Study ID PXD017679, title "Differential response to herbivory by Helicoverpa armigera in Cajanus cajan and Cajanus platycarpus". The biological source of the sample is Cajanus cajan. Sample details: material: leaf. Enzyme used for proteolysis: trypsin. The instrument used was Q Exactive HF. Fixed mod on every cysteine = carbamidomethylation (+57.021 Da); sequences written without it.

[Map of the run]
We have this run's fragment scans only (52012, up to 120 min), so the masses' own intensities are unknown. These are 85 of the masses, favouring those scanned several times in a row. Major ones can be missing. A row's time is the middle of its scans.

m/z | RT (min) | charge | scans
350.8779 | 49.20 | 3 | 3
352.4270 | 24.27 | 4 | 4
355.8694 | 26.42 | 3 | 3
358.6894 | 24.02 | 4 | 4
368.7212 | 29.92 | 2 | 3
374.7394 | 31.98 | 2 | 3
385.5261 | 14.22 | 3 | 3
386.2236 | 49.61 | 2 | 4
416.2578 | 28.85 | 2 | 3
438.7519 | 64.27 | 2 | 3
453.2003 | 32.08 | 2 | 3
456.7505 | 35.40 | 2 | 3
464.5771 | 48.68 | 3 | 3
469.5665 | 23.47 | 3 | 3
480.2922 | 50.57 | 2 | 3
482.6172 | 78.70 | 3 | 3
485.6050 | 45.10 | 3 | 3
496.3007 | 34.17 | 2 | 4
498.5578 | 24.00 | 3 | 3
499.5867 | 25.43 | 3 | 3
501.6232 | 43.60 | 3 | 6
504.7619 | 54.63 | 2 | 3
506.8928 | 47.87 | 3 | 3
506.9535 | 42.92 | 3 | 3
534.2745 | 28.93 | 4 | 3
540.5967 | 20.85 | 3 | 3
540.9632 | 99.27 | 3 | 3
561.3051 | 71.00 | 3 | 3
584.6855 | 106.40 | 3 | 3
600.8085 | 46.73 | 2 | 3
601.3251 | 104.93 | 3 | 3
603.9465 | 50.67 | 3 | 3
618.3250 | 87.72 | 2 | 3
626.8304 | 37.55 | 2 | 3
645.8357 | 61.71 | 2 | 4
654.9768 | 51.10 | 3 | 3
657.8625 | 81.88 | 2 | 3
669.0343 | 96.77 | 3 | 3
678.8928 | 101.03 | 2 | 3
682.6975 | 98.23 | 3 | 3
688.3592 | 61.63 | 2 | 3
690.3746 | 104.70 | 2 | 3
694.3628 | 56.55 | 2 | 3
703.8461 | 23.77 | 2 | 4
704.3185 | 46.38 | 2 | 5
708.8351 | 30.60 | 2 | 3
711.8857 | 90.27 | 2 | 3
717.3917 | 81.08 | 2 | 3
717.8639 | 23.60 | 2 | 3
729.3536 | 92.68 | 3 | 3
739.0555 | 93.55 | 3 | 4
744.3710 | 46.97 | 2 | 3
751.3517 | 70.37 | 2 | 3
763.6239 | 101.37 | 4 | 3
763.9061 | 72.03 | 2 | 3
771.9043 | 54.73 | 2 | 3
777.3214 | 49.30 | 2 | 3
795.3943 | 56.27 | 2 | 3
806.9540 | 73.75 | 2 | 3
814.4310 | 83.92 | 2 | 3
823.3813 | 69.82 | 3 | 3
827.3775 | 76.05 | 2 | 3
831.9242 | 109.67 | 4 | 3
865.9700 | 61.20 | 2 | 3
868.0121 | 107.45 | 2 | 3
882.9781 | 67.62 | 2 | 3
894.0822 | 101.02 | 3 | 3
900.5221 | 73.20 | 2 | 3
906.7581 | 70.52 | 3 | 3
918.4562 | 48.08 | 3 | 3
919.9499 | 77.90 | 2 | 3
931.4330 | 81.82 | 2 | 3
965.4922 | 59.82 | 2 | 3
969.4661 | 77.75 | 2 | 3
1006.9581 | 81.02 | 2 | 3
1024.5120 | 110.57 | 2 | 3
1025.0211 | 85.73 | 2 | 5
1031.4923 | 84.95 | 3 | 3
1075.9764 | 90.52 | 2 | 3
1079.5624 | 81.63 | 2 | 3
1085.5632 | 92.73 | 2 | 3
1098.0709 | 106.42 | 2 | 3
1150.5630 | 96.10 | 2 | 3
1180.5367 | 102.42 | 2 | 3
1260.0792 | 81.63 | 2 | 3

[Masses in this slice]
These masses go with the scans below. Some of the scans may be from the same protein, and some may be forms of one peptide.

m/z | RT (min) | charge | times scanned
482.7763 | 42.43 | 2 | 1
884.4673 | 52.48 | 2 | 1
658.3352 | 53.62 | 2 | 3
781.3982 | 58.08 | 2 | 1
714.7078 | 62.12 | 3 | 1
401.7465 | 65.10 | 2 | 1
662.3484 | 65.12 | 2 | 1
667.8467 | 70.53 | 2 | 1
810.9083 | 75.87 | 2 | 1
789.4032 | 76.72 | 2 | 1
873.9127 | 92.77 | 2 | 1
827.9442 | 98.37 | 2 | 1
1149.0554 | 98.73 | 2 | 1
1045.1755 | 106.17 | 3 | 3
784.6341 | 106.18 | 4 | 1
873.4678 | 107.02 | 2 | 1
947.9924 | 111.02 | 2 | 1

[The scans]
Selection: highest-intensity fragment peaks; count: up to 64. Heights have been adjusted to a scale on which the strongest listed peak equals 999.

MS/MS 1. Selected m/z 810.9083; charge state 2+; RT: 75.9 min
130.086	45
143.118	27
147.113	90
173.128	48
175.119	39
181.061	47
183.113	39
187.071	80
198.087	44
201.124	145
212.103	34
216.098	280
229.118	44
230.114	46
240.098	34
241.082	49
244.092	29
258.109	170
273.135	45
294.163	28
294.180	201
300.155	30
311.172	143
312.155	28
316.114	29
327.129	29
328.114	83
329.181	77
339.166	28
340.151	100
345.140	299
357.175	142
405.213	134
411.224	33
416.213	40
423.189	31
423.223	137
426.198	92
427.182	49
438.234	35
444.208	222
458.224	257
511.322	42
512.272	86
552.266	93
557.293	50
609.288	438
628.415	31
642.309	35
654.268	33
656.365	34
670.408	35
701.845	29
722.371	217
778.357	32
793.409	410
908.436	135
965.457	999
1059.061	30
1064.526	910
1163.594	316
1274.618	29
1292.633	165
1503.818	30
Likeliest peptide: ISQEVVGDALGEEFK
Conf.: very strong, 99%
Other candidates: none in contention
Protein: a variant or close relative of 40S ribosomal protein S6 (KK1_048221, A0A151QME1)
Fragment matches:
147.113,y1
294.180,y2
423.223,y3
552.266,y4
609.288,y5
722.371,y6
793.409,y7
908.436,y8
965.457,y9
1064.526,y10
1163.594,y11
1292.633,y12
201.124,b2
329.181,b3
458.224,b4
557.293,b5
656.365,b6
130.086,y1-NH3
405.213,y3-H2O
1274.618,y12-H2O
701.845,y13-H2O^2+
183.113,b2-H2O
311.172,b3-H2O
312.155,b3-NH3
173.128,a2
187.071,int(DA)
198.087,int(SQ-H2O)
216.098,int(SQ)
229.118,int(EV)
230.114,int(QE-CO)
240.098,int(QE-H2O)
244.092,int(GDA)
258.109,int(QE)
300.155,int(DAL)
316.114,int(GEE)
327.129,int(SQE-H2O)
339.166,int(QEV-H2O)
345.140,int(SQE)
357.175,int(QEV)
444.208,int(SQEV)

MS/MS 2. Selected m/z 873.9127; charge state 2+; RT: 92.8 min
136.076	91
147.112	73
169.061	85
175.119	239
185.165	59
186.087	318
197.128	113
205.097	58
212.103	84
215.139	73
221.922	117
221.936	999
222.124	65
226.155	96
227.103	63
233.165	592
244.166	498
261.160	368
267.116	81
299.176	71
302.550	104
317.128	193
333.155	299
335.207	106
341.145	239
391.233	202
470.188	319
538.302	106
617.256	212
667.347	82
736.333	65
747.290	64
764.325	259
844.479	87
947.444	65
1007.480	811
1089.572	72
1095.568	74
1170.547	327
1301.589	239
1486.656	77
Likeliest peptide: LFGQMYPNEEFFPK
Conf.: very strong, 99%
Other candidates: none in contention
Protein: Rab escort protein 1 (KK1_012868, A0A151THN4)
Fragment matches:
147.112,y1
244.166,y2
391.233,y3
538.302,y4
667.347,y5
1007.480,y8
1170.547,y9
1301.589,y10
1486.656,y12
261.160,b2
226.155,y2-H2O
233.165,a2
186.087,int(GQ)
205.097,int(FG)
212.103,int(PN)
317.128,int(GQM)
333.155,int(FGQ)
341.145,int(PNE)
470.188,int(PNEE)
617.256,int(PNEEF)
764.325,int(PNEEFF)
136.076,immonium Y

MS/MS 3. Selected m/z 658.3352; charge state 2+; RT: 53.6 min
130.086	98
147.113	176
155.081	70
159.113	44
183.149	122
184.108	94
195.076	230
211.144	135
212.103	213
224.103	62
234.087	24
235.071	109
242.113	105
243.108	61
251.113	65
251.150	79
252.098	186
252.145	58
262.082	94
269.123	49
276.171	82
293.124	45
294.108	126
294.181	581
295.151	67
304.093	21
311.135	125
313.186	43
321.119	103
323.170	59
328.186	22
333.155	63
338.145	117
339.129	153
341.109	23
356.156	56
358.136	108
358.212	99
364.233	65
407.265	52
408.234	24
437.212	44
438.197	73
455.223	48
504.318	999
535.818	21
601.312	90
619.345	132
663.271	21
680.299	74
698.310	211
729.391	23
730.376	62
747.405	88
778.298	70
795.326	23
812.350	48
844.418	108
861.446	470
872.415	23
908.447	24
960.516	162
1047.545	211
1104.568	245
Likeliest peptide: NPGSVNQDPIFK
Conf.: very strong, 99%
Other candidates: none in contention
Protein: Chlorophyll a-b binding protein, chloroplastic (KK1_031188, A0A151RXC9)
Fragment matches:
147.113,y1
294.181,y2
407.265,y3
504.318,y4
619.345,y5
747.405,y6
861.446,y7
960.516,y8
1047.545,y9
1104.568,y10
601.312,y11^2+
212.103,b2
269.123,b3
356.156,b4
455.223,b5
812.350,b8
130.086,y1-NH3
276.171,y2-H2O
729.391,y6-H2O
730.376,y6-NH3
844.418,y7-NH3
195.076,b2-NH3
251.113,b3-H2O
252.098,b3-NH3
338.145,b4-H2O
339.129,b4-NH3
437.212,b5-H2O
438.197,b5-NH3
680.299,b7-NH3
795.326,b8-NH3
184.108,a2
155.081,int(PG)
183.149,int(PI-CO)
211.144,int(PI)
224.103,int(PGS-H2O)
242.113,int(PGS)
243.108,int(NQ)
358.136,int(NQD)
358.212,int(PIF)

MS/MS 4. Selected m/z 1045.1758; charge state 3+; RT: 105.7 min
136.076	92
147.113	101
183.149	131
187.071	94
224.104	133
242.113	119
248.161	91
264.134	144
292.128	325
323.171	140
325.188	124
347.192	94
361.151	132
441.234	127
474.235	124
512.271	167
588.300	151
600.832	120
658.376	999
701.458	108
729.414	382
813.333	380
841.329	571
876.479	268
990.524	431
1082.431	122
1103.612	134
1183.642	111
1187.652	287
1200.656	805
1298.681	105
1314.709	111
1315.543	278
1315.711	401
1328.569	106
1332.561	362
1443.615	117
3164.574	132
Likeliest peptide: QYSLPPHECGYPGSVFNPLNFAPTLEAK
Conf.: strong, 90%
Other candidates: none in contention
Protein: Chlorophyll a-b binding protein, chloroplastic (KK1_031188, A0A151RXC9)
Fragment matches:
147.113,y1
347.192,y3
658.376,y6
729.414,y7
876.479,y8
990.524,y9
1103.612,y10
1200.656,y11
600.832,y11^2+
1314.709,y12
292.128,b2
1332.561,b11
1183.642,y11-NH3
361.151,b3-H2O
474.235,b4-H2O
1315.543,b11-NH3
264.134,a2
224.104,int(PGS-H2O)
242.113,int(PGS)
325.188,int(NPL)
441.234,int(PTLE)
512.271,int(PTLEA)
136.076,immonium Y

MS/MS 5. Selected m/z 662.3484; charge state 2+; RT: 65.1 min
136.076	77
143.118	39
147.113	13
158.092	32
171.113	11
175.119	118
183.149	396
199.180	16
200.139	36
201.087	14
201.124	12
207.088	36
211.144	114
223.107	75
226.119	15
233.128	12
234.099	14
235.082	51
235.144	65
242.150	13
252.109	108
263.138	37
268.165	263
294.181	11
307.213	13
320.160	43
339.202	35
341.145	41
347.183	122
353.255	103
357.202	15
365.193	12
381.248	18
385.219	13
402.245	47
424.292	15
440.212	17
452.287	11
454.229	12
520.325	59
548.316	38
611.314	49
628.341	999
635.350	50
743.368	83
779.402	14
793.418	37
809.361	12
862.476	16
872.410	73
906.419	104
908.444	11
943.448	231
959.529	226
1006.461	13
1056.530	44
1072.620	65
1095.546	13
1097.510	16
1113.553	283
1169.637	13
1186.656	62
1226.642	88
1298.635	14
Likeliest peptide: PLGLAEDPENLR
Conf.: very strong, 99%
Other candidates: none in contention
Protein: Chlorophyll a-b binding protein, chloroplastic (KK1_031188, A0A151RXC9)
Fragment matches:
175.119,y1
402.245,y3
628.341,y5
743.368,y6
872.410,y7
943.448,y8
1056.530,y9
1113.553,y10
1226.642,y11
211.144,b2
268.165,b3
381.248,b4
452.287,b5
158.092,y1-NH3
385.219,y3-NH3
611.314,y5-NH3
1095.546,y10-H2O
183.149,a2
353.255,a4
424.292,a5
143.118,int(LG-CO)
171.113,int(LG)
201.087,int(AE)
242.150,int(GLA)
341.145,int(PEN)
454.229,int(PENL)

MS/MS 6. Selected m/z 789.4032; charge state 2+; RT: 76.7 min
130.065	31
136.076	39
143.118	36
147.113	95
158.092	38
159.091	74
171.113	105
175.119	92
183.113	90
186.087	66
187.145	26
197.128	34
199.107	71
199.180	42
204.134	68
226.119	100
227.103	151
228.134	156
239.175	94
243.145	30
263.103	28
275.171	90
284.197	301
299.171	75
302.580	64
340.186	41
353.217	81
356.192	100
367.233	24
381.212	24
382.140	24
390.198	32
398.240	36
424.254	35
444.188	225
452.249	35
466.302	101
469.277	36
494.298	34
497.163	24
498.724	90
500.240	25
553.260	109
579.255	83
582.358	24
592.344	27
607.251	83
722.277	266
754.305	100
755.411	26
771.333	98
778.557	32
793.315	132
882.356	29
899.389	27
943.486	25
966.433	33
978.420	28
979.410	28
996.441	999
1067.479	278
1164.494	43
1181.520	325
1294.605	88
Likeliest peptide: IGIINAPQW(+31.99)YDAGK
Conf.: strong, 90%
Other candidates: none in contention
Protein: Chlorophyll a-b binding protein, chloroplastic (KK1_031188, A0A151RXC9)
Fragment matches:
147.113,y1
204.134,y2
275.171,y3
390.198,y4
553.260,y5
771.333,y6
899.389,y7
996.441,y8
498.724,y8^2+
1067.479,y9
1181.520,y10
1294.605,y11
171.113,b2
284.197,b3
582.358,b6
754.305,y6-NH3
882.356,y7-NH3
979.410,y8-NH3
1164.494,y10-NH3
494.298,b5-NH3
143.118,a2
158.092,int(NA-CO)
186.087,int(NA)
226.119,int(PQ)
228.134,int(IN)
299.171,int(INA)
382.140,int(W(+31.99)Y)
398.240,int(GIIN)
444.188,int(PQW(+31.99))
497.163,int(W(+31.99)YD)
607.251,int(PQW(+31.99)Y)
722.277,int(PQW(+31.99)YD)
793.315,int(PQW(+31.99)YDA)
136.076,immonium Y
159.091,immonium W

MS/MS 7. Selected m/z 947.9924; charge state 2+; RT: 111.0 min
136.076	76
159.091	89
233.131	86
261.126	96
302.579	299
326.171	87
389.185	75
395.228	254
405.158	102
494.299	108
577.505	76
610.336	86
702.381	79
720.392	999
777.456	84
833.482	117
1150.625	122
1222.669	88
Likeliest peptide: WAM(+15.99)LGVAGM(+15.99)LLPEVFTK
Conf.: strong, 90%
Other candidates: none in contention
Protein: Chlorophyll a-b binding protein, chloroplastic (KK1_031188, A0A151RXC9)
Fragment matches:
395.228,y3
494.299,y4
720.392,y6
833.482,y7
1150.625,y10
405.158,b3
702.381,y6-H2O
610.336,b6-CH4SO
233.131,int(M(+15.99)L-CO)
261.126,int(M(+15.99)L)
326.171,int(PEV)
389.185,int(AM(+15.99)LG)
159.091,immonium W

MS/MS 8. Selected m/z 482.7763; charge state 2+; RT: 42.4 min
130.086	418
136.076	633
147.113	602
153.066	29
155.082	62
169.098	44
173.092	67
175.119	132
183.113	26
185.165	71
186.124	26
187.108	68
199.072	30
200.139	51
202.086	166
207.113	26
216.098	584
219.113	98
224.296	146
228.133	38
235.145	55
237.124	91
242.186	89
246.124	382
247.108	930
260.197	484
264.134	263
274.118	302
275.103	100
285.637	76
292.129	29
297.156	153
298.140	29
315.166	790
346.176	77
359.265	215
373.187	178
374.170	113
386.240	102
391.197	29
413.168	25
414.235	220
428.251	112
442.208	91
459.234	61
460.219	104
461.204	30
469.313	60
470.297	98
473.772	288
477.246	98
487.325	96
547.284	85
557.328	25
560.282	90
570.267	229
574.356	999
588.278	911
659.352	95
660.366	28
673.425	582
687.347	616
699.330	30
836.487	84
Likeliest peptide: QYVSQVIK
Conf.: very strong, 99%
Other candidates: none in contention
Protein: Glycosyltransferase (KK1_008061, A0A151U7U7)
Fragment matches:
147.113,y1
260.197,y2
359.265,y3
487.325,y4
574.356,y5
673.425,y6
836.487,y7
292.129,b2
391.197,b3
130.086,y1-NH3
242.186,y2-H2O
469.313,y4-H2O
470.297,y4-NH3
557.328,y5-NH3
274.118,b2-H2O
275.103,b2-NH3
373.187,b3-H2O
374.170,b3-NH3
460.219,b4-H2O
461.204,b4-NH3
588.278,b5-H2O
687.347,b6-H2O
264.134,a2
473.772,prec-H2O^2+
169.098,int(VS-H2O)
187.108,int(VS)
200.139,int(QV-CO)
216.098,int(SQ)
228.133,int(QV)
297.156,int(VSQ-H2O)
315.166,int(VSQ)
414.235,int(VSQV)
428.251,int(SQVI)
136.076,immonium Y

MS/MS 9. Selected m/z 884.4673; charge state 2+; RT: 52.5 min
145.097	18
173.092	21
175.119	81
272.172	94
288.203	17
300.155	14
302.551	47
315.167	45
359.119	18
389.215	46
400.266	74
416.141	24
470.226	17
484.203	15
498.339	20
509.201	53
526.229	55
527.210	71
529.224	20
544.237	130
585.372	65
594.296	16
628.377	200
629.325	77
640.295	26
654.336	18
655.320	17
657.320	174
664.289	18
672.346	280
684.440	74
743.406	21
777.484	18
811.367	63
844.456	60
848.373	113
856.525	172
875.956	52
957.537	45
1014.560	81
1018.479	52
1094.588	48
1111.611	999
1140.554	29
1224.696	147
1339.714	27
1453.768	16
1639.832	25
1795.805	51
Likeliest peptide: KGENDLPGLTDVEKPR
Conf.: very strong, 99%
Other candidates: none in contention
Protein: 40S ribosomal protein S6 (KK1_048221, A0A151QME1)
Fragment matches:
175.119,y1
272.172,y2
400.266,y3
628.377,y5
743.406,y6
844.456,y7
957.537,y8
1014.560,y9
1111.611,y10
1224.696,y11
1339.714,y12
1453.768,y13
1639.832,y15
315.167,b3
544.237,b5
657.320,b6
1140.554,b11
1094.588,y10-NH3
526.229,b5-H2O
527.210,b5-NH3
640.295,b6-NH3
629.325,a6
875.956,prec-NH3^2+
359.119,int(END)
416.141,int(GEND)

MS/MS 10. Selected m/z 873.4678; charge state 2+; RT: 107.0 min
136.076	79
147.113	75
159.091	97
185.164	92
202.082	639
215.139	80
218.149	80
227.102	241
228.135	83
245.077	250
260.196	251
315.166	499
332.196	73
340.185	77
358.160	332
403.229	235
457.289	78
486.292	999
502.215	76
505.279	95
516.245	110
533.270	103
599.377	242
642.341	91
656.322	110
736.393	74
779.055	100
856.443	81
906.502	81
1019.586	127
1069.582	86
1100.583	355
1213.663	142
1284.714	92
Likeliest peptide: SNIFAIGDITDIPEIK
Conf.: very strong, 99%
Other candidates: none in contention
Protein: Apoptosis-inducing factor isogeny A (KK1_022313, A0A151TNN1)
Fragment matches:
147.113,y1
260.196,y2
486.292,y4
599.377,y5
1100.583,y10
1213.663,y11
1284.714,y12
202.082,b2
315.166,b3
533.270,b5
516.245,b5-NH3
505.279,a5
215.139,int(IT)
227.102,int(PE)
228.135,int(NI)
332.196,int(IFA)
340.185,int(IPE)

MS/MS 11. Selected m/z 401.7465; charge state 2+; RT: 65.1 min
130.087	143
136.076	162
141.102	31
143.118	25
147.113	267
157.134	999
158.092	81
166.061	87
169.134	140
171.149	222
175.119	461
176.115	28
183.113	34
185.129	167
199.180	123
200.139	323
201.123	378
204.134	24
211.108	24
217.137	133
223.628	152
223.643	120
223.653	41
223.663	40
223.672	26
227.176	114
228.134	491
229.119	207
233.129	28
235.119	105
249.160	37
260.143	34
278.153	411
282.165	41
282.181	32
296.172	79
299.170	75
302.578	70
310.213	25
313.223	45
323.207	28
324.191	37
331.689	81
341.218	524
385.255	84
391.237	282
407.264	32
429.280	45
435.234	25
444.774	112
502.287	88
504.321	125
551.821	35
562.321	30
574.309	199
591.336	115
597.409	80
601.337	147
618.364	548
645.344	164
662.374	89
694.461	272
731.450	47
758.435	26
Likeliest peptide: AINLLMK
Conf.: very strong, 99%
Other candidates: none in contention
Protein: Rab escort protein 1 (KK1_012868, A0A151THN4)
Fragment matches:
147.113,y1
278.153,y2
391.237,y3
504.321,y4
618.364,y5
731.450,y6
185.129,b2
299.170,b3
130.087,y1-NH3
260.143,y2-H2O
601.337,y5-NH3
157.134,a2
341.218,int(INL)

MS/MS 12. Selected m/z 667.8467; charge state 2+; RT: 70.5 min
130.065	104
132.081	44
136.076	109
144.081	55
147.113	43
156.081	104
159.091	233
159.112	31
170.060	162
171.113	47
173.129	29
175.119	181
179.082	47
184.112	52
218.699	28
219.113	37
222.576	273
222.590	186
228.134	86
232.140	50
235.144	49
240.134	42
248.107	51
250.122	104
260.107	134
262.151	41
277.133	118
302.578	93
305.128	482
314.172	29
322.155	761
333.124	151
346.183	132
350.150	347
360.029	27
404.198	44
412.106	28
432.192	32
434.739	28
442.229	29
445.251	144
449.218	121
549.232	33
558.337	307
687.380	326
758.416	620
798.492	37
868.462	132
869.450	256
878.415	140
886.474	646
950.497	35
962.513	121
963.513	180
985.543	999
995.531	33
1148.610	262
Likeliest peptide: WYVQAELVNGR
Conf.: very strong, 99%
Other candidates: none in contention
Protein: Chlorophyll a-b binding protein, chloroplastic (KK1_031188, A0A151RXC9)
Fragment matches:
175.119,y1
232.140,y2
346.183,y3
445.251,y4
558.337,y5
687.380,y6
758.416,y7
886.474,y8
985.543,y9
1148.610,y10
350.150,b2
449.218,b3
868.462,y8-H2O
869.450,y8-NH3
434.739,y8-H2O^2+
322.155,a2
228.134,int(VQ)
314.172,int(AEL)
442.229,int(QAEL)
136.076,immonium Y
159.091,immonium W

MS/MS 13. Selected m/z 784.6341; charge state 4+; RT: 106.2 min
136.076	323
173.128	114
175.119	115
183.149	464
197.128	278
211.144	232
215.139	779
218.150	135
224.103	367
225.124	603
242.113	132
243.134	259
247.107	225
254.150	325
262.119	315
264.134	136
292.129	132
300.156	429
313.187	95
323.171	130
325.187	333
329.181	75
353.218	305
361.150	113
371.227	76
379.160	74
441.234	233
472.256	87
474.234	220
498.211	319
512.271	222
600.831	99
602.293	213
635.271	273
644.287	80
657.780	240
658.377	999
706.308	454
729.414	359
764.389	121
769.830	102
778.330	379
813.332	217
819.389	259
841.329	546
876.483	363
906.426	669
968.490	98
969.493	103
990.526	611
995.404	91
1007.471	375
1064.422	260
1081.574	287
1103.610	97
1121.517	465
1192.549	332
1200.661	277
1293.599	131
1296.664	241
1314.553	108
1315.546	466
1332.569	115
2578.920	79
Likeliest peptide: QYSLPPHECGYPGSVFNPLNFAPTLEAK isolated at M+2
Conf.: strong, 90%
Other candidates: none in contention
Protein: Chlorophyll a-b binding protein, chloroplastic (KK1_031188, A0A151RXC9)
Fragment matches:
218.150,y2
658.377,y6
729.414,y7
876.483,y8
990.526,y9
1103.610,y10
1200.661,y11
600.831,y11^2+
292.129,b2
379.160,b3
1332.569,b11
329.181,y3-H2O
361.150,b3-H2O
474.234,b4-H2O
1314.553,b11-H2O
1315.546,b11-NH3
657.780,b11-H2O^2+
706.308,b12-H2O^2+
778.330,b14-H2O^2+
264.134,a2
224.103,int(PGS-H2O)
242.113,int(PGS)
325.187,int(NPL)
441.234,int(PTLE)
472.256,int(FNPL)
512.271,int(PTLEA)
602.293,int(PGSVFN)
136.076,immonium Y

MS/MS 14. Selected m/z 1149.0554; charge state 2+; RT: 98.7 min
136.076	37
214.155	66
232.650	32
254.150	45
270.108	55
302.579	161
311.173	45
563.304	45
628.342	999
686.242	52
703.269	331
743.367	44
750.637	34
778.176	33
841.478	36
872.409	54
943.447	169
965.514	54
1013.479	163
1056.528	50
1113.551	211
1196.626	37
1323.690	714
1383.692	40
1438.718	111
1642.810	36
Against scan 5, the neutral mass is about 973.41 Da heavier. The peaks in common include that scan's y5, y6, y7, y8, y9 and y10.
Likeliest peptide: GTLPGDNGFDPLGLAEDPENLR
Conf.: strong, 90%
Other candidates: none in contention
Protein: Chlorophyll a-b binding protein, chloroplastic (KK1_031188, A0A151RXC9)
Fragment matches:
628.342,y5
743.367,y6
872.409,y7
943.447,y8
1056.528,y9
1113.551,y10
1323.690,y12
1438.718,y13
1642.810,y15
1013.479,y19^2+
254.150,b3-H2O
270.108,int(PGD)

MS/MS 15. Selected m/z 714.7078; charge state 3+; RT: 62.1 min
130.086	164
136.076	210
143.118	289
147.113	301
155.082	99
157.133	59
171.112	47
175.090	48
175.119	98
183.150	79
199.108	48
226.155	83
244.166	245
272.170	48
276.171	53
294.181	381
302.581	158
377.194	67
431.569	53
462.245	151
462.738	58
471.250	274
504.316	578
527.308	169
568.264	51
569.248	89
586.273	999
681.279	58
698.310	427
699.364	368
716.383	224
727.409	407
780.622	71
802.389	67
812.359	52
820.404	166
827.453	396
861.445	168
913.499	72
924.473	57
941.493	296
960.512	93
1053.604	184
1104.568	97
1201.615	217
Against scan 3, the neutral mass is about 826.45 Da heavier. The peaks in common include that scan's y1, y2, y4, y7, y8 and y10.
Likeliest peptide: RWQDIKNPGSVNQDPIFK
Conf.: very strong, 99%
Other candidates: none in contention
Protein: Chlorophyll a-b binding protein, chloroplastic (KK1_031188, A0A151RXC9)
Fragment matches:
147.113,y1
294.181,y2
504.316,y4
861.445,y7
960.512,y8
1104.568,y10
1201.615,y11
471.250,b3
586.273,b4
699.364,b5
827.453,b6
941.493,b7
130.086,y1-NH3
276.171,y2-H2O
568.264,b4-H2O
569.248,b4-NH3
924.473,b7-NH3
462.245,b7-H2O^2+
462.738,b7-NH3^2+
913.499,a7
155.082,int(PG)

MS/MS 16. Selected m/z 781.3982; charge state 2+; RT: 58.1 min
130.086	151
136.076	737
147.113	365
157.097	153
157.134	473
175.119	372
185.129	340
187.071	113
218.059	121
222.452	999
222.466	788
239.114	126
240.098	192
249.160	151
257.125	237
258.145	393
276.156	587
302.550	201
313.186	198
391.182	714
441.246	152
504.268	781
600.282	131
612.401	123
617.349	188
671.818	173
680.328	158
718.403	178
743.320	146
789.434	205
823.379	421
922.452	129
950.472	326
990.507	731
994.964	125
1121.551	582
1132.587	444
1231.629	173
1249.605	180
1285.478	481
Likeliest peptide: ALQQMSNATIIDEK
Conf.: very strong, 99%
Other candidates: none in contention
Protein: Signal recognition particle 54 kDa protein (KK1_034703, A0A151RMU7)
Fragment matches:
147.113,y1
276.156,y2
391.182,y3
504.268,y4
617.349,y5
718.403,y6
789.434,y7
990.507,y9
1121.551,y10
1249.605,y11
185.129,b2
313.186,b3
441.246,b4
130.086,y1-NH3
258.145,y2-H2O
680.328,y12-H2O^2+
157.134,a2
257.125,int(QQ)

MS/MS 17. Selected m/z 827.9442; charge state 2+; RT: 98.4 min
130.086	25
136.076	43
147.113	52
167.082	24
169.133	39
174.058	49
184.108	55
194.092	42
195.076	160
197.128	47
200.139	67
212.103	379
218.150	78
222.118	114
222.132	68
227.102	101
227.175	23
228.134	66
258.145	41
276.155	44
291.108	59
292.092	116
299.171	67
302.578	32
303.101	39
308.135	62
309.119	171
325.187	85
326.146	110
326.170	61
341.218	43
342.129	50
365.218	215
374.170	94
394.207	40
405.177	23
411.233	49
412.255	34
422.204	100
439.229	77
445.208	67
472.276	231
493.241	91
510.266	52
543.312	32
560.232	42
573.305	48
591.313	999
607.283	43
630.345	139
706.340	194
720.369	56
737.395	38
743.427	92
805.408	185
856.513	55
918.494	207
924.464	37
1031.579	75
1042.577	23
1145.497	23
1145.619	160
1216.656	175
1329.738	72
Likeliest peptide: unknown

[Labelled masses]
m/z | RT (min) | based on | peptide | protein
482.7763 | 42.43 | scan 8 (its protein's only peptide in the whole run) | QYVSQVIK | Glycosyltransferase (A0A151U7U7) (rests on one peptide)
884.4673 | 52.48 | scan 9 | KGENDLPGLTDVEKPR | 40S ribosomal protein S6 (A0A151QME1)
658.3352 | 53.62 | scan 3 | NPGSVNQDPIFK | Chlorophyll a-b binding protein, chloroplastic (A0A151RXC9)
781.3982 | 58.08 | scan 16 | ALQQMSNATIIDEK | Signal recognition particle 54 kDa protein (A0A151RMU7)
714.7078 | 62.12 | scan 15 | RWQDIKNPGSVNQDPIFK | Chlorophyll a-b binding protein, chloroplastic (A0A151RXC9)
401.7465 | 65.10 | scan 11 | AINLLMK | Rab escort protein 1 (A0A151THN4)
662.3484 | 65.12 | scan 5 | PLGLAEDPENLR | Chlorophyll a-b binding protein, chloroplastic (A0A151RXC9)
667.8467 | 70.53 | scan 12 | WYVQAELVNGR | Chlorophyll a-b binding protein, chloroplastic (A0A151RXC9)
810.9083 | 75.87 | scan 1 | ISQEVVGDALGEEFK | a variant or close relative of 40S ribosomal protein S6 (A0A151QME1)
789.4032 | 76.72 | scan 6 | IGIINAPQW(+31.99)YDAGK | Chlorophyll a-b binding protein, chloroplastic (A0A151RXC9)
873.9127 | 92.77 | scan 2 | LFGQMYPNEEFFPK | Rab escort protein 1 (A0A151THN4)
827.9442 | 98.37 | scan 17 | not assigned | -
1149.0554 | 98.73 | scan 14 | GTLPGDNGFDPLGLAEDPENLR | Chlorophyll a-b binding protein, chloroplastic (A0A151RXC9)
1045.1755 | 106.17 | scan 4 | QYSLPPHECGYPGSVFNPLNFAPTLEAK | Chlorophyll a-b binding protein, chloroplastic (A0A151RXC9)
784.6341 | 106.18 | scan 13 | QYSLPPHECGYPGSVFNPLNFAPTLEAK isolated at M+2 | Chlorophyll a-b binding protein, chloroplastic (A0A151RXC9)
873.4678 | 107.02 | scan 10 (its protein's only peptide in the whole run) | SNIFAIGDITDIPEIK | Apoptosis-inducing factor isogeny A (A0A151TNN1) (rests on one peptide)
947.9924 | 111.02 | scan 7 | WAM(+15.99)LGVAGM(+15.99)LLPEVFTK | Chlorophyll a-b binding protein, chloroplastic (A0A151RXC9)

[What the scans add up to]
- Scans 1 and 9: 2 peptides of 40S ribosomal protein S6 (KK1_048221, A0A151QME1) or of its close relatives.
- Scans 2 and 11: 2 peptides of Rab escort protein 1 (KK1_012868, A0A151THN4). These scans cover residues 138-144 and 522-535 of its 564 residues.
- Scans 3, 4, 5, 6, 7, 12, 13, 14 and 15: 8 peptides of Chlorophyll a-b binding protein, chloroplastic (KK1_031188, A0A151RXC9). These scans cover residues 68-131 and 156-201 of its 252 residues.